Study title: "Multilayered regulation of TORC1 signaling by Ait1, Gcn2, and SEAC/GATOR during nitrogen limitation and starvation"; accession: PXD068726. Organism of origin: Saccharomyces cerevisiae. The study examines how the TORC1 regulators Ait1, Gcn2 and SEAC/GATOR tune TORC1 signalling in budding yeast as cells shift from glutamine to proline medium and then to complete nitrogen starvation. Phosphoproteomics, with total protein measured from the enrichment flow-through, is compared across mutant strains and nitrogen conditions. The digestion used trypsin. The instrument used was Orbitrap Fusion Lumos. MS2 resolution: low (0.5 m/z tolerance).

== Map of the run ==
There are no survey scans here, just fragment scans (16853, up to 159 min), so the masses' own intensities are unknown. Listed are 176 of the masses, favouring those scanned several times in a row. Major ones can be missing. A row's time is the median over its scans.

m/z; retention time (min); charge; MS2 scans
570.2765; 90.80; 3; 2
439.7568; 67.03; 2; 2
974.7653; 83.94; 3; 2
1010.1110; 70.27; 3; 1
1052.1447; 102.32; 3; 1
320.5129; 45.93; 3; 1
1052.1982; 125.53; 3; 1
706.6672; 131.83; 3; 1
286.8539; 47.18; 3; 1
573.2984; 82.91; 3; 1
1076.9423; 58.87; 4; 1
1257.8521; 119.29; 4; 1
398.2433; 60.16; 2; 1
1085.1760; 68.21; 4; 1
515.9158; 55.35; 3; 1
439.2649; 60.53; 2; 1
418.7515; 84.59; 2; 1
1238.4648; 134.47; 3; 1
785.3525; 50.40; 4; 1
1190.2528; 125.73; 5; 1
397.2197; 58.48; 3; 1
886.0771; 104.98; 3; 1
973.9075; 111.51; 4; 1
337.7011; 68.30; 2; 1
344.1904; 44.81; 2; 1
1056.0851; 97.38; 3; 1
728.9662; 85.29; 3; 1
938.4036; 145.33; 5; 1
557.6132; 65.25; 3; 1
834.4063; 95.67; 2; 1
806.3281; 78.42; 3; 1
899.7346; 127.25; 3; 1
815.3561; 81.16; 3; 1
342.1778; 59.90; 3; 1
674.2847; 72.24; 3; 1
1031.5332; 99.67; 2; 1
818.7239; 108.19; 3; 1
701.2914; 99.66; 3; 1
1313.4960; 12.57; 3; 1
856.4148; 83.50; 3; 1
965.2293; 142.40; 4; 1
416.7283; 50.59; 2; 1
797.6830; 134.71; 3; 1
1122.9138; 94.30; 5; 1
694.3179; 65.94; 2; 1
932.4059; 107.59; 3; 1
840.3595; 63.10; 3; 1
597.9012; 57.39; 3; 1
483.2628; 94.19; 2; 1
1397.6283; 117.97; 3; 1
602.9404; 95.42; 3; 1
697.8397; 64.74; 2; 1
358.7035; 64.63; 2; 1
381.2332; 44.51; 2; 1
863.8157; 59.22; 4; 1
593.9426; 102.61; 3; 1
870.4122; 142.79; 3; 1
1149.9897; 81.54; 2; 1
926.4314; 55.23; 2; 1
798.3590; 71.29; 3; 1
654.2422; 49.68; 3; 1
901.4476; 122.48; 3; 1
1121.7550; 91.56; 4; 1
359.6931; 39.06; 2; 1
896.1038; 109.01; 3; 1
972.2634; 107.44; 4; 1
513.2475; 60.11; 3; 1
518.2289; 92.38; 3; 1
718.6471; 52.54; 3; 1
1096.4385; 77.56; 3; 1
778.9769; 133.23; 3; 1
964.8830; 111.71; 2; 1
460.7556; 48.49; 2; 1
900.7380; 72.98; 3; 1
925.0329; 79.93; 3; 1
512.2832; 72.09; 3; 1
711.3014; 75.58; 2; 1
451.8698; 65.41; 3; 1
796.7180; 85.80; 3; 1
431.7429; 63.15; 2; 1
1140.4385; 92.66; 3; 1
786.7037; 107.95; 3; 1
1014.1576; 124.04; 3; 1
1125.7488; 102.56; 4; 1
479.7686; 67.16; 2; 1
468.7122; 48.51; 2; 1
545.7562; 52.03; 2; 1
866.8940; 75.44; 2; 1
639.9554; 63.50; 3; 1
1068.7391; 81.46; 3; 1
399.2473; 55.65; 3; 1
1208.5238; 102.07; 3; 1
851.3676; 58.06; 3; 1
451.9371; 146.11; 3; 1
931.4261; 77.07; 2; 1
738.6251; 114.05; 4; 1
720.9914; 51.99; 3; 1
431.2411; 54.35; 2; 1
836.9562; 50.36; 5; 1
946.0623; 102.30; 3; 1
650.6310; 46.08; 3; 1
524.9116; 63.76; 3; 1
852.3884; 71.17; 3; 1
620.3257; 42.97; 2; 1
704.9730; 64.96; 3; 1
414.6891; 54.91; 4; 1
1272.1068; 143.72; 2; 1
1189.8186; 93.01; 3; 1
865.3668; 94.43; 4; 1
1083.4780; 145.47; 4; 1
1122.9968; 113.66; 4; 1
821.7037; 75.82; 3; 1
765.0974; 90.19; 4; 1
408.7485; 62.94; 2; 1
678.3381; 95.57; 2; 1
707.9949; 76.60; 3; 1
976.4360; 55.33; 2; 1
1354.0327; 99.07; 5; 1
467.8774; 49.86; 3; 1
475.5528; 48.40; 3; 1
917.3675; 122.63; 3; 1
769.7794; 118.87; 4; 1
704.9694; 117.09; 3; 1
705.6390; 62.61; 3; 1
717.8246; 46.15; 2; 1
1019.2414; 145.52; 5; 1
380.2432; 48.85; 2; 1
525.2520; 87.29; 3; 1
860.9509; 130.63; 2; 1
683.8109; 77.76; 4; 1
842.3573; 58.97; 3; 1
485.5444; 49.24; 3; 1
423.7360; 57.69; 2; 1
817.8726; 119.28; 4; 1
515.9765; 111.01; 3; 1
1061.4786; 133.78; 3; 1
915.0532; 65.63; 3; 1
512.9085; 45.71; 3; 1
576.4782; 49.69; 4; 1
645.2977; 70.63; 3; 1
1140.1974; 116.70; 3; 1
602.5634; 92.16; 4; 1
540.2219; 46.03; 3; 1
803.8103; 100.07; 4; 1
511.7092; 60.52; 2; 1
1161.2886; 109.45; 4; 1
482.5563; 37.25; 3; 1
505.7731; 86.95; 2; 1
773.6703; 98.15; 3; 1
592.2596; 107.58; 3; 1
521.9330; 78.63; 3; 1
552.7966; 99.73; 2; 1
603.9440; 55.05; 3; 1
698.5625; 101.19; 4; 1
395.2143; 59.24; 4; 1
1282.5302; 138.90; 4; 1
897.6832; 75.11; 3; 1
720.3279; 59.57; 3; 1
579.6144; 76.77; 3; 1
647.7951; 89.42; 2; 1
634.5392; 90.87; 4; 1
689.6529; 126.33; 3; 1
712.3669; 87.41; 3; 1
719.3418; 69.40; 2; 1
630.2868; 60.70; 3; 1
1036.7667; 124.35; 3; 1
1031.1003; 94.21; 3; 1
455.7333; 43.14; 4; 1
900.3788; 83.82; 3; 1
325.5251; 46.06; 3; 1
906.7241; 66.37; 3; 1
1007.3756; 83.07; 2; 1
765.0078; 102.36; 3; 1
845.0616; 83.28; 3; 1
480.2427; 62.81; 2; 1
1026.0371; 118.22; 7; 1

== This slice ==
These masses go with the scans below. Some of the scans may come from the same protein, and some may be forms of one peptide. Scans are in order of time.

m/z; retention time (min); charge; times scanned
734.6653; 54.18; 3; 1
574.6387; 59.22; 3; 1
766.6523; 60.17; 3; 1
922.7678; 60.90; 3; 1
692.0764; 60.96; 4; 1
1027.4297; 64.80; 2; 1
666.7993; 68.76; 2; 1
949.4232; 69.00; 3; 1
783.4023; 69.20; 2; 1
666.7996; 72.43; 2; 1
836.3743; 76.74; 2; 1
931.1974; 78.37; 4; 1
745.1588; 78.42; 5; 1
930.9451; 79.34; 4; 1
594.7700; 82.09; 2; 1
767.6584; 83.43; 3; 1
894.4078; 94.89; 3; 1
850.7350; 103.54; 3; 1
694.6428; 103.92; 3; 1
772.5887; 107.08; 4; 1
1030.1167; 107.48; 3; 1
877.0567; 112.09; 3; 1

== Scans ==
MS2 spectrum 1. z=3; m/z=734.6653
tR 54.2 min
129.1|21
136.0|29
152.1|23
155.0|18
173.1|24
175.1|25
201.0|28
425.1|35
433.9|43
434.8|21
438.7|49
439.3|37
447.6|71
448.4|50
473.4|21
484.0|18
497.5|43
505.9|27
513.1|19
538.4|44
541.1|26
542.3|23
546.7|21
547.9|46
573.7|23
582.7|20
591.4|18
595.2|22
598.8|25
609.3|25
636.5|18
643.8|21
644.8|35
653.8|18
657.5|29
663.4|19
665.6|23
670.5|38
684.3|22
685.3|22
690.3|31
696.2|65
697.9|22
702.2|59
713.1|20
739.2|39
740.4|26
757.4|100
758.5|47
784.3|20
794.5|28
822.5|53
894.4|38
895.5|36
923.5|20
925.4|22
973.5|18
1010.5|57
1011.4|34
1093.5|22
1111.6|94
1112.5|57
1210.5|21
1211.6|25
Ion assignments:
- a1, 129.1
- y1, 175.1
- b8(2+) or b13(3+), 447.6
- b9(2+), 497.5
- b10(2+), 547.9
- b11(2+), 591.4
- y5, 609.3
- y18(3+), 653.8
- b13(2+) or b6, 670.5
- y6, 696.2
- prec-H3PO4(3+), 702.2
- b7-H2O, 739.2
- b7, 757.4
- b7 iso1, 758.5
- b8, 894.4
- y12-H3PO4, 1210.5
Suggested sequence: RSQQGLSHVTSTGS(+79.97)SSSMER
Confidence: favoured
Next best: RSQQGLSHVTSTGSS(+79.97)SSMER (outside chance)
From: Cell wall assembly regulator SMI1 (SMI1, P32566)

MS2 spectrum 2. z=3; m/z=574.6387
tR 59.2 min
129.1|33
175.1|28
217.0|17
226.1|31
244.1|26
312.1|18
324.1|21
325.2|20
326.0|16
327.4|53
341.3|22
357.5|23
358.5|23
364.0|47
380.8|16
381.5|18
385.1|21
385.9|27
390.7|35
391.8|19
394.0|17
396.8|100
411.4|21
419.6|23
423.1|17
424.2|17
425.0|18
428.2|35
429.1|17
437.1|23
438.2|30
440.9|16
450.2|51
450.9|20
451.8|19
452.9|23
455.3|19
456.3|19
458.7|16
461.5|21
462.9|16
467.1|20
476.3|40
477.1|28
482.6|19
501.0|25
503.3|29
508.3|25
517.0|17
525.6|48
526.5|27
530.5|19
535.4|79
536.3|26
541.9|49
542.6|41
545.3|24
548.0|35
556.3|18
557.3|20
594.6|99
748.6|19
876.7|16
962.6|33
Ion assignments:
- a1 or y1-H2O, 129.1
- b2-H3PO4 or y2-H2O, 226.1
- y2, 244.1
- b2, 324.1
- y3, 341.3
- b6(2+), 380.8
- y11(3+) or b10(3+), 396.8
- b7(2+), 424.2
- y4 or y8(2+), 438.2
- y13(3+) or b9-H3PO4(2+), 467.1
- y5, 535.4
- y5 iso1, 536.3
- prec-H3PO4(3+), 541.9
- y11(2+) or b10(2+), 594.6
- y9, 962.6
Suggested sequence: RS(+79.97)PNPQSLARPPPPK
Confidence: probable
Next best: n/a
From: CTD kinase subunit alpha (CTK1, Q03957)

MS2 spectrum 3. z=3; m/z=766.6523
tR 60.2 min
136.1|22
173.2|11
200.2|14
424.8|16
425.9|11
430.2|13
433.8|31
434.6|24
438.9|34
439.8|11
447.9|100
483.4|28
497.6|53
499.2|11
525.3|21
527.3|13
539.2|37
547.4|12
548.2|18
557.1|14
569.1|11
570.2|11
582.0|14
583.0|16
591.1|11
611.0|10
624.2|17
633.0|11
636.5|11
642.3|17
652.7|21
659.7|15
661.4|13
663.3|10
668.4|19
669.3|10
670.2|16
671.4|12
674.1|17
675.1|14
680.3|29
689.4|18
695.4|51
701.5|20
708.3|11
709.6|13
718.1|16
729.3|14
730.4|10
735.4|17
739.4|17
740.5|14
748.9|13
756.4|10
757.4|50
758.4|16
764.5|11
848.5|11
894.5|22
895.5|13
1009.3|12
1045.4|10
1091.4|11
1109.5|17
Ion assignments:
- b8(2+), 447.9
- b9(2+), 497.6
- b5, 557.1
- b13-H3PO4(2+), 661.4
- b6, 670.2
- b7-H2O, 739.4
- b7, 757.4
- b7 iso1, 758.4
- b8, 894.5
- b8 iso1, 895.5
Suggested sequence: RSQQGLSHVTST(+79.97)GSSSS(+79.97)M(+15.99)ER
Confidence: outside chance
Next best: RSQQGLSHVTST(+79.97)GSSS(+79.97)SM(+15.99)ER (outside chance); RSQQGLSHVTST(+79.97)GSS(+79.97)SSM(+15.99)ER (outside chance); RSQQGLSHVTS(+79.97)TGSSSS(+79.97)M(+15.99)ER (outside chance)
From: Cell wall assembly regulator SMI1 (SMI1, P32566), if the peptide is right

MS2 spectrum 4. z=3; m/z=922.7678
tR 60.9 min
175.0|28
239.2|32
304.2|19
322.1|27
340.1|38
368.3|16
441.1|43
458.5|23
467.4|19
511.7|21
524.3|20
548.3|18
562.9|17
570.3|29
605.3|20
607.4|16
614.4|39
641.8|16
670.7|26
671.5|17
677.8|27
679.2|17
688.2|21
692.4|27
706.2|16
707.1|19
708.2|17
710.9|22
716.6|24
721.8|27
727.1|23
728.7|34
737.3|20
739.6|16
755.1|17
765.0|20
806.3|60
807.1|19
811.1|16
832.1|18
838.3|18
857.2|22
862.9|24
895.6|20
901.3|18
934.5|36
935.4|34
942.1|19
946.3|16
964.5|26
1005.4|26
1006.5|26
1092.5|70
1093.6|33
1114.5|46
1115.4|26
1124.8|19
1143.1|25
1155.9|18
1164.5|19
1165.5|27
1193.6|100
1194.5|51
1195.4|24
Ion assignments:
- y1, 175.0
- b3-H2O, 322.1
- b3, 340.1
- b4, 441.1
- y5, 605.3
- y6, 692.4
- b13(2+), 737.3
- y7, 806.3
- y7 iso1, 807.1
- b16-H3PO4(2+), 832.1
- y8, 934.5
- y9, 1005.4
- y10, 1092.5
- y10 iso1, 1093.6
- y20(2+), 1114.5
- y22-H3PO4(2+), 1164.5
- y11, 1193.6
- y11 iso1, 1194.5
Suggested sequence: TTHTPNRSS(+79.97)PLSNVTSAQNSSSQQR picked at isotope +1
Confidence: favoured
Next best: TTHTPNRS(+79.97)SPLSNVTSAQNSSSQQR picked at isotope +1 (outside chance); TTHTPNRSSPLS(+79.97)NVTSAQNSSSQQR picked at isotope +1 (outside chance)
From: Transcriptional activator of sulfur metabolism MET4 (MET4, P32389)

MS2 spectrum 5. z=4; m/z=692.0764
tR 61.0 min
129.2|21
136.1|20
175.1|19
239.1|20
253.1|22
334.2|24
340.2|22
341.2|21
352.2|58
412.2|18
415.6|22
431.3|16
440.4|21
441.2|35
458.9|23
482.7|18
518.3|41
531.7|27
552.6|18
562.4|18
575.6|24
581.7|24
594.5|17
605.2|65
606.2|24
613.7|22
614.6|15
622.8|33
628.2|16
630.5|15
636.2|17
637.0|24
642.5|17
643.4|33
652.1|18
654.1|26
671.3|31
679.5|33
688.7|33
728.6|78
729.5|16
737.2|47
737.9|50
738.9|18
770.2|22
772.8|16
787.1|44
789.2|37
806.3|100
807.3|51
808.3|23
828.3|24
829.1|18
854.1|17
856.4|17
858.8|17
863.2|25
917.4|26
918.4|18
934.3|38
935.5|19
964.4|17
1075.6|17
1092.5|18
Ion assignments:
- y1, 175.1
- b3, 340.2
- y3, 431.3
- b4, 441.2
- b9-H3PO4(2+), 482.7
- y4, 518.3
- b9(2+) or b10-H3PO4(2+), 531.7
- y5, 605.2
- y5 iso1, 606.2
- b11(2+), 637.0
- b12-H2O(2+), 671.3
- b13-H3PO4(2+) or b20-H3PO4(3+), 688.7
- b13(2+), 737.2
- b14(2+), 787.1
- b23-H3PO4(3+) or y7-NH3, 789.2
- y7, 806.3
- y7 iso1, 807.3
- b15-H2O(2+), 828.3
- y8-NH3, 917.4
- y8-NH3 iso1, 918.4
- y8, 934.3
- y8 iso1, 935.5
- b9-H3PO4, 964.4
- b21-H3PO4(2+), 1075.6
- y10, 1092.5
Suggested sequence: TTHTPNRSS(+79.97)PLSNVTSAQNSSSQQR
Confidence: favoured
Next best: TTHTPNRS(+79.97)SPLSNVTSAQNSSSQQR (outside chance); TTHT(+79.97)PNRSSPLSNVTSAQNSSSQQR (outside chance)
From: Transcriptional activator of sulfur metabolism MET4 (MET4, P32389)

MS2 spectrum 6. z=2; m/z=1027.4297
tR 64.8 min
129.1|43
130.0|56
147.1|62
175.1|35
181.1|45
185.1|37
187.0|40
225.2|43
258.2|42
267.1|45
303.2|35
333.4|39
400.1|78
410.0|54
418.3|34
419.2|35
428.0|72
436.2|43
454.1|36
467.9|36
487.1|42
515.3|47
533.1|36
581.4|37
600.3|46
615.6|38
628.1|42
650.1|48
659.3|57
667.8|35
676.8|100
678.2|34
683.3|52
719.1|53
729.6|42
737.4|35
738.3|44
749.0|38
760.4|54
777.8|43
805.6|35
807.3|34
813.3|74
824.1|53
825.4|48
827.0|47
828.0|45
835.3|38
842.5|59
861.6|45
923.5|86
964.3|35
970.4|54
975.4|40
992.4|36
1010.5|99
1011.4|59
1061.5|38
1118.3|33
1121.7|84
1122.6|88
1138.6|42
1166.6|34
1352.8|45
Ion assignments:
- y1-H2O, 129.1
- y1, 147.1
- b2, 187.0
- y3, 333.4
- b6, 533.1
- b8, 719.1
- y7, 842.5
- y9-H3PO4, 1010.5
- y9-H3PO4 iso1, 1011.4
- y10-H3PO4, 1138.6
- y12-H3PO4, 1352.8
Suggested sequence: GEDSGSADVQS(+79.97)VQDHESVK
Confidence: favoured
Next best: GEDSGSADVQSVQDHES(+79.97)VK (outside chance)
From: Cell wall assembly regulator SMI1 (SMI1, P32566)

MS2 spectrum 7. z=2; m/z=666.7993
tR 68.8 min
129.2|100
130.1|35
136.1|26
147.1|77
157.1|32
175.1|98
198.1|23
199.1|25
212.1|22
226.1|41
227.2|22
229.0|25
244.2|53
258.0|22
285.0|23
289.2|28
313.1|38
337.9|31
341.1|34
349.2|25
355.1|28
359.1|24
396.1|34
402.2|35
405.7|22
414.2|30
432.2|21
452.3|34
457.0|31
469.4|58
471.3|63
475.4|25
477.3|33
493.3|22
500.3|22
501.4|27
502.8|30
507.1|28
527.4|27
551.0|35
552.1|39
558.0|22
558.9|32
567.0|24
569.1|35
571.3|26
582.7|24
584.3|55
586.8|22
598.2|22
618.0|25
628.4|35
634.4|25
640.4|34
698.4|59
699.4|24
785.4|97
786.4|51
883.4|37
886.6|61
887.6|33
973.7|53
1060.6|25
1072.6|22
Ion assignments:
- a2, 147.1
- b2-H2O or y1-H2O, 157.1
- y1 or b2, 175.1
- y2, 289.2
- b4, 349.2
- y3, 402.2
- b5-H2O, 432.2
- y4-H3PO4, 471.3
- y9-H2O(2+), 527.4
- y4, 569.1
- y5-H3PO4, 584.3
- prec-H3PO4(2+), 618.0
- y6-H3PO4, 698.4
- y6-H3PO4 iso1, 699.4
- y7-H3PO4, 785.4
- y7-H3PO4 iso1, 786.4
- y7, 883.4
- y10-H3PO4 or b11-H3PO4, 1060.6
Suggested sequence: SSSSTSNLS(+79.97)LNR
Confidence: secure
Next best: n/a
From: Regulator of calcineurin 2 (RCN2, Q12044)

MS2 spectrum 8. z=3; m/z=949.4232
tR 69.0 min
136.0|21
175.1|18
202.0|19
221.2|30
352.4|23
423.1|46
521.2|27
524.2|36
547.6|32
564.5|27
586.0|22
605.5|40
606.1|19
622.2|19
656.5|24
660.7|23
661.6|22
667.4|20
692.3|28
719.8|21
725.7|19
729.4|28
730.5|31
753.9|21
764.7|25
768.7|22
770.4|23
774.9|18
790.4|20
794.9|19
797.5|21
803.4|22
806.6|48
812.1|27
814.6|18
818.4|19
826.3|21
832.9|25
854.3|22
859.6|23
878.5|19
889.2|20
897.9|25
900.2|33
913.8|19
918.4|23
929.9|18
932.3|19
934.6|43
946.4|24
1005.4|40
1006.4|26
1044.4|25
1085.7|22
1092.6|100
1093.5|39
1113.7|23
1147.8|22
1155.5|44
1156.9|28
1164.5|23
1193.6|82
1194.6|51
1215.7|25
Ion assignments:
- y1, 175.1
- b4, 521.2
- y5, 605.5
- y6, 692.3
- b7-H3PO4, 790.4
- y7, 806.6
- y8, 934.6
- y9, 1005.4
- y9 iso1, 1006.4
- b9-H3PO4, 1044.4
- y10, 1092.6
- y10 iso1, 1093.5
- b21(2+), 1164.5
- y11, 1193.6
- y11 iso1, 1194.6
Suggested sequence: T(+79.97)THTPNRSS(+79.97)PLSNVTSAQNSSSQQR picked at isotope +1
Confidence: outside chance
Next best: TTHT(+79.97)PNRSS(+79.97)PLSNVTSAQNSSSQQR picked at isotope +1 (outside chance); TT(+79.97)HTPNRSS(+79.97)PLSNVTSAQNSSSQQR picked at isotope +1 (outside chance); T(+79.97)THTPNRS(+79.97)SPLSNVTSAQNSSSQQR picked at isotope +1 (outside chance)
From: Transcriptional activator of sulfur metabolism MET4 (MET4, P32389), if the peptide is right

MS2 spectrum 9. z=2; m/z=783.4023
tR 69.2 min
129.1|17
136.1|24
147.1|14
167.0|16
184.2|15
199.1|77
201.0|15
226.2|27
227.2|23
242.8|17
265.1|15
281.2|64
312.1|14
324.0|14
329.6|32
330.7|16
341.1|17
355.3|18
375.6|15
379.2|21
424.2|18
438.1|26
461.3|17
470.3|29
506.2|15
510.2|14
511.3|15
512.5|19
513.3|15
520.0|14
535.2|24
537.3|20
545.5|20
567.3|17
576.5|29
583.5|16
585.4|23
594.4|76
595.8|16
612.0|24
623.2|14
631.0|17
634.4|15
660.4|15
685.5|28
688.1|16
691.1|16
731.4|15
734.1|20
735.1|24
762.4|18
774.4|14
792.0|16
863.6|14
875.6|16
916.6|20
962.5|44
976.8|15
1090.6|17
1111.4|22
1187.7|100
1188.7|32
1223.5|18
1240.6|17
Against scan 2, this peptide measures about 156.10 Da lighter. Shared peaks include that scan's y3, y5 and y9.
Ion assignments:
- y1-H2O, 129.1
- y1, 147.1
- b2-H3PO4, 167.0
- y2-H2O, 226.2
- b2, 265.1
- b3-H3PO4, 281.2
- y3, 341.1
- b3, 379.2
- y4, 438.1
- b5-H3PO4, 506.2
- y5, 535.2
- y11(2+), 594.4
- b6, 691.1
- y7, 762.4
- prec-H2O(2+), 774.4
- y8, 875.6
- y9, 962.5
- y10, 1090.6
- b10-NH3, 1111.4
- y11, 1187.7
- y11 iso1, 1188.7
Suggested sequence: S(+79.97)PNPQSLARPPPPK
Confidence: secure
Next best: n/a
From: CTD kinase subunit alpha (CTK1, Q03957)

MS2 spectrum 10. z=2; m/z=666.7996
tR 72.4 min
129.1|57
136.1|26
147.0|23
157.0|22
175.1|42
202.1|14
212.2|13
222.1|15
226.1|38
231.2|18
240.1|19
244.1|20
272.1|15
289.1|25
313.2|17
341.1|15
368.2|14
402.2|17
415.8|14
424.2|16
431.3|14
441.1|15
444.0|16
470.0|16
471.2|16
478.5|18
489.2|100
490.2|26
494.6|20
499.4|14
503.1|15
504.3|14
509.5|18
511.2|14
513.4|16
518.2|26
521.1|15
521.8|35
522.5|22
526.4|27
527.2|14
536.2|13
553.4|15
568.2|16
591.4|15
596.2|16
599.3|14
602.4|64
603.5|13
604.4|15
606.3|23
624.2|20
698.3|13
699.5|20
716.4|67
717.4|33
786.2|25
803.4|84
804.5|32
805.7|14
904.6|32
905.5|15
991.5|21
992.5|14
Ion assignments:
- b2-H3PO4, 157.0
- y1, 175.1
- b3-H3PO4, 244.1
- y2-NH3, 272.1
- y2, 289.1
- y3, 402.2
- y4, 489.2
- y4 iso1, 490.2
- y5, 602.4
- y5 iso1, 603.5
- y6, 716.4
- y6 iso1, 717.4
- y7, 803.4
- y7 iso1, 804.5
- y8, 904.6
- y8 iso1, 905.5
- y9, 991.5
- y9 iso1, 992.5
Suggested sequence: SS(+79.97)SSTSNLSLNR
Confidence: uncertain
Next best: S(+79.97)SSSTSNLSLNR (uncertain); SSS(+79.97)STSNLSLNR (outside chance)
From: Regulator of calcineurin 2 (RCN2, Q12044)

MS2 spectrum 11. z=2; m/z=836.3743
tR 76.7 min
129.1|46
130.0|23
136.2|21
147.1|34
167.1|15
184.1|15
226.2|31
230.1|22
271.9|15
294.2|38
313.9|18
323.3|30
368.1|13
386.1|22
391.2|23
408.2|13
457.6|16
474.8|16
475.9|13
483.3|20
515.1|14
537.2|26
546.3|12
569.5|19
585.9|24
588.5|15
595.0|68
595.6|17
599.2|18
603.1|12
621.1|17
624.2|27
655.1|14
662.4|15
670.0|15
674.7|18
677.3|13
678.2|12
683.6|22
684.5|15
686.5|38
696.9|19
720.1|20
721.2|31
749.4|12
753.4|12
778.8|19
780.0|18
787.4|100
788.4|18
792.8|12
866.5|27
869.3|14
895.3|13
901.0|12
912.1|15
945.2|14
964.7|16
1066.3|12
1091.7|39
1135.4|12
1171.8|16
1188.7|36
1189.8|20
Ion assignments:
- y1-H2O, 129.1
- y1, 147.1
- y2, 294.2
- b4-H3PO4, 386.1
- y3-NH3, 391.2
- y3, 408.2
- b5-H3PO4, 483.3
- y4, 537.2
- y9(2+), 546.3
- y10(2+), 595.0
- y5, 624.2
- y12-H3PO4(2+), 686.5
- y6, 753.4
- prec-H3PO4(2+), 787.4
- y13(2+), 792.8
- y7, 866.5
- y9, 1091.7
- b10, 1135.4
- y10, 1188.7
- y10 iso1, 1189.8
Suggested sequence: SDNS(+79.97)PPKLESENFK
Confidence: probable
Next best: S(+79.97)DNSPPKLESENFK (outside chance)
From: Protein STE12 (STE12, P13574)

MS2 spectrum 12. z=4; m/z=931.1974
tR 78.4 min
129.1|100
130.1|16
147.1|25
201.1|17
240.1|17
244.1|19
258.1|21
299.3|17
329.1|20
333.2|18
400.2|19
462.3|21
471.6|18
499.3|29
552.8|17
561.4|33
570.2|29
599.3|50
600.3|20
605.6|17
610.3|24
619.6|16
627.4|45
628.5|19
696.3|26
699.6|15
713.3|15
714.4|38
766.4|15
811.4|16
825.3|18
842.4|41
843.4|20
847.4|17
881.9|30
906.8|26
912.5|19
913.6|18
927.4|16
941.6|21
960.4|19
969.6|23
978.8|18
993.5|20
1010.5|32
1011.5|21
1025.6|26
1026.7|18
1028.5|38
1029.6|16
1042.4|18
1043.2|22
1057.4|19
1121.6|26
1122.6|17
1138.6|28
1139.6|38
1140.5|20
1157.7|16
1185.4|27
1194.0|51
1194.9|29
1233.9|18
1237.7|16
Ion assignments:
- y1-H2O, 129.1
- y1, 147.1
- b3, 299.3
- y3, 333.2
- y4, 462.3
- b5, 499.3
- y5, 599.3
- y5 iso1, 600.3
- b6-NH3, 610.3
- b6, 627.4
- b6 iso1, 628.5
- y6, 714.4
- b8, 811.4
- y7-NH3, 825.3
- y7, 842.4
- y7 iso1, 843.4
- prec-H3PO4(4+), 906.8
- b9, 912.5
- b18(2+) or b27(3+), 927.4
- y8, 941.6
- y9-H2O, 1010.5
- b10, 1025.6
- b10 iso1, 1026.7
- y9, 1028.5
- y9 iso1, 1029.6
- y20-H3PO4(2+) or y30-H3PO4(3+), 1042.4
- b11-H2O, 1121.6
- b11, 1139.6
Suggested sequence: KVAAEQPSTLNAESIKGEDS(+79.97)GSADVQSVQDHESVK picked at isotope +1
Confidence: uncertain
Next best: KVAAEQPSTLNAESIKGEDSGS(+79.97)ADVQSVQDHESVK picked at isotope +1 (uncertain); KVAAEQPSTLNAESIKGEDSGSADVQS(+79.97)VQDHESVK picked at isotope +1 (outside chance)
From: Cell wall assembly regulator SMI1 (SMI1, P32566)

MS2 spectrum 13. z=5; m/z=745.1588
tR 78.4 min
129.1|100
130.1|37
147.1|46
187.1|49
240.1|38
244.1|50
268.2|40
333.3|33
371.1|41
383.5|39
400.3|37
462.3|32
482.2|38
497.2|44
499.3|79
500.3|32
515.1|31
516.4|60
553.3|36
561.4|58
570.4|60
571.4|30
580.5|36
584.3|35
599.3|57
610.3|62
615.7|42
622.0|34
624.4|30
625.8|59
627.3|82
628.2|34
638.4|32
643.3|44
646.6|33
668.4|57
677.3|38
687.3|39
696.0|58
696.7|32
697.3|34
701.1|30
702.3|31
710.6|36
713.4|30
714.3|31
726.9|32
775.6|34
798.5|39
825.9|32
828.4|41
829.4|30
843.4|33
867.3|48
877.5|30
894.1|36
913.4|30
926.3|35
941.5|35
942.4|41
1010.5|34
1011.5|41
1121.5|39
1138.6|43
Ion assignments:
- y1, 147.1
- y3, 333.3
- y4, 462.3
- b5, 499.3
- b5 iso1, 500.3
- b10(2+), 553.3
- y5, 599.3
- b6, 627.3
- b6 iso1, 628.2
- y6, 714.3
- y8, 941.5
Suggested sequence: KVAAEQPS(+79.97)TLNAESIKGEDSGSADVQSVQDHESVK picked at isotope +1
Confidence: uncertain
Next best: KVAAEQPST(+79.97)LNAESIKGEDSGSADVQSVQDHESVK picked at isotope +1 (outside chance); KVAAEQPSTLNAESIKGEDSGSADVQS(+79.97)VQDHESVK picked at isotope +1 (outside chance); KVAAEQPSTLNAES(+79.97)IKGEDSGSADVQSVQDHESVK picked at isotope +1 (outside chance)
From: Cell wall assembly regulator SMI1 (SMI1, P32566), if the peptide is right

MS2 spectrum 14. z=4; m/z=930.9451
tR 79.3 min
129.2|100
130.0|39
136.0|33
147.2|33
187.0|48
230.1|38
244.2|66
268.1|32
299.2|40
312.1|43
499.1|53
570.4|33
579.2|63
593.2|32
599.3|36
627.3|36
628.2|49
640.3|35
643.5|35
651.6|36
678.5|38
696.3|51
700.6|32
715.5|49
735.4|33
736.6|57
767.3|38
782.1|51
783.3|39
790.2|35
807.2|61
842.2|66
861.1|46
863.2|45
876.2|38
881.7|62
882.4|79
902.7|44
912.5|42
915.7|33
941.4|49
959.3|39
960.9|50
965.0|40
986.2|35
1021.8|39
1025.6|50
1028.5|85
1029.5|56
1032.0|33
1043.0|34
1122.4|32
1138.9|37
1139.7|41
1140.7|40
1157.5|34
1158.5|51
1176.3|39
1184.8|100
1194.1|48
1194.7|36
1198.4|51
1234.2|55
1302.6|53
Ion assignments:
- y1, 147.2
- b3, 299.2
- b5, 499.1
- b11(2+), 570.4
- y5, 599.3
- b6, 627.3
- y7, 842.2
- b17(2+), 863.2
- b9, 912.5
- y8, 941.4
- b10, 1025.6
- y9, 1028.5
- y9 iso1, 1029.5
- b23(2+), 1176.3
- y34(3+), 1198.4
Suggested sequence: KVAAEQPSTLNAESIKGEDS(+79.97)GSADVQSVQDHESVK
Confidence: uncertain
Next best: KVAAEQPSTLNAES(+79.97)IKGEDSGSADVQSVQDHESVK (outside chance); KVAAEQPSTLNAESIKGEDSGS(+79.97)ADVQSVQDHESVK (outside chance)
From: Cell wall assembly regulator SMI1 (SMI1, P32566)

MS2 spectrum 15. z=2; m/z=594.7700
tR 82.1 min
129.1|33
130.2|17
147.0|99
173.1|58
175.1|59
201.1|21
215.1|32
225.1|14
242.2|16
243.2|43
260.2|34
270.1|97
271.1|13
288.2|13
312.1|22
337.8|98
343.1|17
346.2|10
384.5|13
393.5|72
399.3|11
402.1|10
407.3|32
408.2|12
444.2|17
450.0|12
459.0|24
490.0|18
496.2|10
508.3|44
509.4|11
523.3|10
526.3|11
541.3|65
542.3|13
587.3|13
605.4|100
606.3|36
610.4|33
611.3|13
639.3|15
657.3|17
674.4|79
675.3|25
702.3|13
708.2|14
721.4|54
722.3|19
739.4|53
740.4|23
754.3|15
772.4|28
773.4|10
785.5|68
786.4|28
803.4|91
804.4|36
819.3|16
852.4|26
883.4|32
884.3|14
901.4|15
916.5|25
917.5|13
Ion assignments:
- y1-H2O, 129.1
- a2 or y1, 147.0
- b2, 175.1
- y2-H2O, 242.2
- y2 or a3, 260.2
- b3-H2O, 270.1
- b3, 288.2
- y6-H3PO4(2+), 337.8
- b4-H2O, 399.3
- y3, 407.3
- y3 iso1, 408.2
- y4, 508.3
- y4 iso1, 509.4
- y5, 605.4
- y5 iso1, 606.3
- y6-H3PO4, 674.4
- y6-H3PO4 iso1, 675.3
- a7 or y6-H2O, 754.3
- y6, 772.4
- y6 iso1, 773.4
- y7-H3PO4, 803.4
- y7-H3PO4 iso1, 804.4
- y7, 901.4
- y8-H3PO4, 916.5
- y8-H3PO4 iso1, 917.5
Suggested sequence: SSLES(+79.97)PTM(+15.99)LK
Confidence: probable
Next best: SSLESPT(+79.97)M(+15.99)LK (outside chance)
From: Regulator of calcineurin 2 (RCN2, Q12044)

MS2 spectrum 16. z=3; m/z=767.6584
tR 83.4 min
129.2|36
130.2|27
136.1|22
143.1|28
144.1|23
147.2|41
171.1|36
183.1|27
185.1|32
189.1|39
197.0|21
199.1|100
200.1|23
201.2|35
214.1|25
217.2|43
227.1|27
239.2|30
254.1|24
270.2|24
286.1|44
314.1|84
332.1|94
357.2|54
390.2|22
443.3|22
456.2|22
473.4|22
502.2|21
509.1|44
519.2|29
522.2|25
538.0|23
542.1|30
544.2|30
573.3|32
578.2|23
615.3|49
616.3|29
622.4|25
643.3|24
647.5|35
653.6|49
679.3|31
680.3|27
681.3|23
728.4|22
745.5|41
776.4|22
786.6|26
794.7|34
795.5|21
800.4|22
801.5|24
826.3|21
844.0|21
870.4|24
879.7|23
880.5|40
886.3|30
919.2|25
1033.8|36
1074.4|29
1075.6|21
Ion assignments:
- y1-H2O, 129.2
- y1, 147.2
- a2, 189.1
- b2-H2O, 199.1
- b2, 217.2
- b3-H2O, 314.1
- b3, 332.1
- y3, 390.2
- b5, 502.2
- y4, 519.2
- y10-H3PO4(2+), 573.3
- b6, 615.3
- y10(2+) or b12(2+), 622.4
- y5, 647.5
- y12-H2O(2+), 728.4
- y13-H3PO4(2+), 745.5
- y6, 776.4
- y13(2+), 794.7
- y14(2+), 844.0
- y9-H3PO4, 1074.4
- y9-H3PO4 iso1, 1075.6
Suggested sequence: DTDIGLVNDDANS(+79.97)DEKENEK
Confidence: secure
Next best: n/a
From: Multiple RNA-binding domain-containing protein 1 (MRD1, Q06106)

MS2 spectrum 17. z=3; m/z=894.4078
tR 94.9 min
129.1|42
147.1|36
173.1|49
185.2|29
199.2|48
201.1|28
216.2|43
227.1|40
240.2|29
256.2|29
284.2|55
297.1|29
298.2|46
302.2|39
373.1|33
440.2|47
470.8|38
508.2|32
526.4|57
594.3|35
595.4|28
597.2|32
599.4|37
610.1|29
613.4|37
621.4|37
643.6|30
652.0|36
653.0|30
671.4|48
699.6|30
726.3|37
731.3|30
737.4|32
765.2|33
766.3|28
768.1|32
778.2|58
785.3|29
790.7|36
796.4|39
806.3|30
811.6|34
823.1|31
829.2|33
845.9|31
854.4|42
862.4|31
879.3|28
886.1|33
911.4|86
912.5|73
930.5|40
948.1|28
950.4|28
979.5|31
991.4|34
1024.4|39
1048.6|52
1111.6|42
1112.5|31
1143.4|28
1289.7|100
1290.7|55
Ion assignments:
- y1-H2O, 129.1
- y1, 147.1
- y4, 526.4
- b6-H3PO4, 597.2
- y12(2+), 671.4
- y6, 726.3
- y14(2+), 778.2
- b15(2+), 829.2
- y7, 854.4
- y16(2+), 879.3
- b16(2+), 886.1
- y8, 911.4
- y9, 1024.4
- y10, 1111.6
- y10 iso1, 1112.5
Suggested sequence: TEPS(+79.97)EAETTTVNTESLGQAEHEIK
Confidence: uncertain
Next best: T(+79.97)EPSEAETTTVNTESLGQAEHEIK (outside chance); TEPSEAET(+79.97)TTVNTESLGQAEHEIK (outside chance)
From: Cell wall assembly regulator SMI1 (SMI1, P32566)

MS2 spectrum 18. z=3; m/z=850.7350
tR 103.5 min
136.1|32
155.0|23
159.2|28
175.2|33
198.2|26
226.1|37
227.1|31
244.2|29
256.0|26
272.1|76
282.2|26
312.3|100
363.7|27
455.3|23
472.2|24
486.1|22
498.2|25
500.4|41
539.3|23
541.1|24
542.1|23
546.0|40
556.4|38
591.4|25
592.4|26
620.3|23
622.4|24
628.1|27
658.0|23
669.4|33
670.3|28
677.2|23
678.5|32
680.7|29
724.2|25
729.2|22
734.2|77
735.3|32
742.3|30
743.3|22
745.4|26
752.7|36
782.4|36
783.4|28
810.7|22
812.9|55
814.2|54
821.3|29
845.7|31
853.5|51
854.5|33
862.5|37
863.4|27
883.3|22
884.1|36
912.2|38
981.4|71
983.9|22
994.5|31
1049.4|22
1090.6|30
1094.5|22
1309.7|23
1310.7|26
Ion assignments:
- y1, 175.2
- b2-H2O, 226.1
- b2, 244.2
- y2, 312.3
- b9(2+), 500.4
- y4-NH3, 539.3
- y4, 556.4
- y5, 669.4
- b12(2+), 678.5
- b6-H2O, 724.2
- b6, 742.3
- y6, 782.4
- y7, 853.5
- y7 iso1, 854.5
- b8, 912.2
- b9-H2O, 981.4
- b10-H2O, 1094.5
- y11, 1309.7
Suggested sequence: SRS(+79.97)TDDAVSLQDNNLALLEDHR picked at isotope +1
Confidence: uncertain
Next best: SRST(+79.97)DDAVSLQDNNLALLEDHR picked at isotope +1 (outside chance)
From: Regulator of calcineurin 2 (RCN2, Q12044)

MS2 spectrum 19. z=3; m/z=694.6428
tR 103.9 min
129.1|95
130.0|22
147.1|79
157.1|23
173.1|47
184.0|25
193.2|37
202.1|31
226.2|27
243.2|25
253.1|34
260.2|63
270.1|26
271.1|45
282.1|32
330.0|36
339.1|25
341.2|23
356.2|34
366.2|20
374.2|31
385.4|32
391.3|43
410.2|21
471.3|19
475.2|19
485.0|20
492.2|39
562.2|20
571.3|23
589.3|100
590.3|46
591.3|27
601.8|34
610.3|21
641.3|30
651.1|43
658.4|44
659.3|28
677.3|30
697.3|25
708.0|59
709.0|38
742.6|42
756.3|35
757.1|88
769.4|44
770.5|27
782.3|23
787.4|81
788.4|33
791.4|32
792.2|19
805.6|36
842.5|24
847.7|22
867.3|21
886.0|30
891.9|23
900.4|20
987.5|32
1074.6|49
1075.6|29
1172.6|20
Ion assignments:
- y1, 147.1
- b3-H2O, 184.0
- b3, 202.1
- y2-NH3, 243.2
- y2, 260.2
- y3, 391.3
- y4-NH3, 475.2
- y4, 492.2
- y5-H2O, 571.3
- y5, 589.3
- y5 iso1, 590.3
- y11-H3PO4(2+), 601.8
- y11(2+), 651.1
- y6-H3PO4, 658.4
- y13-H3PO4(2+) or y12(2+), 708.0
- y6, 756.3
- y13(2+), 757.1
- y7-H3PO4, 787.4
- y7-H3PO4 iso1, 788.4
- y7-H2O, 867.3
- y16-H3PO4(2+), 891.9
- y8-H3PO4, 900.4
- y10, 1172.6
Suggested sequence: GGSSLS(+79.97)PDKSSLES(+79.97)PTMLK picked at isotope +1
Confidence: probable
Next best: n/a
From: Regulator of calcineurin 2 (RCN2, Q12044)

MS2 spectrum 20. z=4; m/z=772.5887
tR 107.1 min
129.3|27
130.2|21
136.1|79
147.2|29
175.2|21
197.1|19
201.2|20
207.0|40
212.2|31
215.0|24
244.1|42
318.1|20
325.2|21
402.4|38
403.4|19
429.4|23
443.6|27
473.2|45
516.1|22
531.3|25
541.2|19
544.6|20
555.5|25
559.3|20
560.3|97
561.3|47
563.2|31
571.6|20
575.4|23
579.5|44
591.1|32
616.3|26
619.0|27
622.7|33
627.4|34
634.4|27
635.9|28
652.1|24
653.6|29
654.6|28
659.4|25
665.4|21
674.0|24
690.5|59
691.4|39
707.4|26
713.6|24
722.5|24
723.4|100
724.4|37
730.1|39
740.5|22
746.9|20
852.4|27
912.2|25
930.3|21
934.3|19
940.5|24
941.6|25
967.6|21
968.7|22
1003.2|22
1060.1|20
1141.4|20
Ion assignments:
- immonium Y, 136.1
- y1, 175.2
- y3, 402.4
- y4, 473.2
- y5, 560.3
- y5 iso1, 561.3
- y6, 723.4
- y6 iso1, 724.4
- b6, 730.1
- y12(2+), 746.9
- y7, 852.4
- b8, 930.3
- y8, 967.6
- b10, 1141.4
Suggested sequence: EENNKDEAPNLVIENES(+79.97)DDEYSALNR
Confidence: secure
Next best: n/a
From: Multiple RNA-binding domain-containing protein 1 (MRD1, Q06106)

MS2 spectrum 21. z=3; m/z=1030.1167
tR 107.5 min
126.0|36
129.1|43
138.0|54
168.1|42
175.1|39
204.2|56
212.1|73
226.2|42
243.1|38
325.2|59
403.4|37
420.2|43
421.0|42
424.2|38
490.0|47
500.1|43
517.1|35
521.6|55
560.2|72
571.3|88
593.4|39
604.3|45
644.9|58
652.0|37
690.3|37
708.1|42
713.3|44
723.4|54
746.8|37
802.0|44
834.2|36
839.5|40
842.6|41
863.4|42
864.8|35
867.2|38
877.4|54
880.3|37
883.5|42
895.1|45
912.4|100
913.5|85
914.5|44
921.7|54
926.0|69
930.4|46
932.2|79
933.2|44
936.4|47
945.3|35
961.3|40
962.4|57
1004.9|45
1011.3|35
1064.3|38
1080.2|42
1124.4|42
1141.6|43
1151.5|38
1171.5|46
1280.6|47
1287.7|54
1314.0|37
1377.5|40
Ion assignments:
- y1, 175.1
- y5, 560.2
- b10(2+), 571.3
- y6, 723.4
- b8, 930.4
- b10, 1141.6
- y10-H3PO4, 1151.5
- y11-H3PO4, 1280.6
Suggested sequence: EENNKDEAPNLVIENES(+79.97)DDEYSALNR picked at isotope +1
Confidence: outside chance
Next best: EENNKDEAPNLVIENESDDEYS(+79.97)ALNR picked at isotope +1 (outside chance)
From: Multiple RNA-binding domain-containing protein 1 (MRD1, Q06106), if the peptide is right

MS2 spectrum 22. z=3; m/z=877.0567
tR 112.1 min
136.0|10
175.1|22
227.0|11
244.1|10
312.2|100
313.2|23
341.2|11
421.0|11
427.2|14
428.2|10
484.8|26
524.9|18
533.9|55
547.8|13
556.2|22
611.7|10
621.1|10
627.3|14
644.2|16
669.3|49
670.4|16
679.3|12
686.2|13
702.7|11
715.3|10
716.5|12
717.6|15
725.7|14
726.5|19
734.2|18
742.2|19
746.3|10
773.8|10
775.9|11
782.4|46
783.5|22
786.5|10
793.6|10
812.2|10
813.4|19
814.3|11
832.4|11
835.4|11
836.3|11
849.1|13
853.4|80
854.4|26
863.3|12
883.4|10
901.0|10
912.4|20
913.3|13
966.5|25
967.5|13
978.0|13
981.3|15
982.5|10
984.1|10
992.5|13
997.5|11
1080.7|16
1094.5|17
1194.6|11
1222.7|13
Ion assignments:
- y1, 175.1
- b2, 244.1
- y2, 312.2
- y3, 427.2
- b10-H3PO4(2+), 547.8
- y4, 556.2
- b11-H3PO4(2+), 611.7
- b5, 627.3
- b6-H3PO4, 644.2
- y5, 669.3
- y5 iso1, 670.4
- b7-H3PO4, 715.3
- b13-H3PO4(2+), 726.5
- b6, 742.2
- y6, 782.4
- b7, 813.4
- b14(2+), 832.4
- y7, 853.4
- y7 iso1, 854.4
- b8, 912.4
- b8 iso1, 913.3
- y8, 966.5
- y8 iso1, 967.5
- b9-H3PO4 or b17(2+), 981.3
- y9, 1080.7
- b10-H3PO4, 1094.5
- y10, 1194.6
- y21-H3PO4(2+), 1222.7
Suggested sequence: SRS(+79.97)TDDAVS(+79.97)LQDNNLALLEDHR
Confidence: favoured
Next best: SRST(+79.97)DDAVS(+79.97)LQDNNLALLEDHR (outside chance)
From: Regulator of calcineurin 2 (RCN2, Q12044)

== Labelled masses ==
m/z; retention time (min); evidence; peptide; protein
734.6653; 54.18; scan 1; RSQQGLSHVTSTGS(+79.97)SSSMER (site uncertain); SMI1
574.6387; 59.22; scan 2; RS(+79.97)PNPQSLARPPPPK; CTK1
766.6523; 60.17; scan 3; RSQQGLSHVTST(+79.97)GSSSS(+79.97)M(+15.99)ER (only a guess); SMI1, if the peptide is right
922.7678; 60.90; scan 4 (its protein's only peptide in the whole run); TTHTPNRSS(+79.97)PLSNVTSAQNSSSQQR picked at isotope +1 (site uncertain); MET4 (rests on one peptide)
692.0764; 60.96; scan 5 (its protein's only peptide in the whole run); TTHTPNRSS(+79.97)PLSNVTSAQNSSSQQR (site uncertain); MET4 (rests on one peptide)
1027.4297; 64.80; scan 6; GEDSGSADVQS(+79.97)VQDHESVK (site uncertain); SMI1
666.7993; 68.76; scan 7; SSSSTSNLS(+79.97)LNR; RCN2
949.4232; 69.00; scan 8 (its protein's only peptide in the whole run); T(+79.97)THTPNRSS(+79.97)PLSNVTSAQNSSSQQR picked at isotope +1 (only a guess); MET4, if the peptide is right (rests on one peptide)
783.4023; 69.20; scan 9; S(+79.97)PNPQSLARPPPPK; CTK1
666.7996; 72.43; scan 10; SS(+79.97)SSTSNLSLNR (site uncertain); RCN2
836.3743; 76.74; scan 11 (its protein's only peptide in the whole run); SDNS(+79.97)PPKLESENFK (site uncertain); STE12 (rests on one peptide)
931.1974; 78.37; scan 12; KVAAEQPSTLNAESIKGEDS(+79.97)GSADVQSVQDHESVK picked at isotope +1 (site uncertain); SMI1
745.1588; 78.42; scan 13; KVAAEQPS(+79.97)TLNAESIKGEDSGSADVQSVQDHESVK picked at isotope +1 (only a guess); SMI1, if the peptide is right
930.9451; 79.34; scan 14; KVAAEQPSTLNAESIKGEDS(+79.97)GSADVQSVQDHESVK (site uncertain); SMI1
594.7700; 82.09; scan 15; SSLES(+79.97)PTM(+15.99)LK (site uncertain); RCN2
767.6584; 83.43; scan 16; DTDIGLVNDDANS(+79.97)DEKENEK; MRD1
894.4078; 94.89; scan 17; TEPS(+79.97)EAETTTVNTESLGQAEHEIK (site uncertain); SMI1
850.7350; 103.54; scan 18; SRS(+79.97)TDDAVSLQDNNLALLEDHR picked at isotope +1 (site uncertain); RCN2
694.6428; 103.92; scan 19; GGSSLS(+79.97)PDKSSLES(+79.97)PTMLK picked at isotope +1; RCN2
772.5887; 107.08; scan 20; EENNKDEAPNLVIENES(+79.97)DDEYSALNR; MRD1
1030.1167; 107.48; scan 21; EENNKDEAPNLVIENES(+79.97)DDEYSALNR picked at isotope +1 (only a guess); MRD1, if the peptide is right
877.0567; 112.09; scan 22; SRS(+79.97)TDDAVS(+79.97)LQDNNLALLEDHR (site uncertain); RCN2

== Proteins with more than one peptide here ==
- Scans 1, 6, 12, 14 and 17: 4 peptides of Cell wall assembly regulator SMI1 (SMI1, P32566). These scans cover residues 187-206, 368-402 and 406-429 of its 505 residues. Scans 3 and 13 may belong here too.
- Scans 2 and 9: 2 peptides of CTD kinase subunit alpha (CTK1, Q03957). These scans cover residues 25-39 of its 528 residues.
- Scans 7, 10, 15, 18, 19 and 22: 4 peptides of Regulator of calcineurin 2 (RCN2, Q12044). These scans cover residues 102-123, 147-165 and 185-196 of its 265 residues.
- Scans 16 and 20: 2 peptides of Multiple RNA-binding domain-containing protein 1 (MRD1, Q06106). These scans cover residues 204-229 and 252-271 of its 887 residues. Scan 21 may belong here too.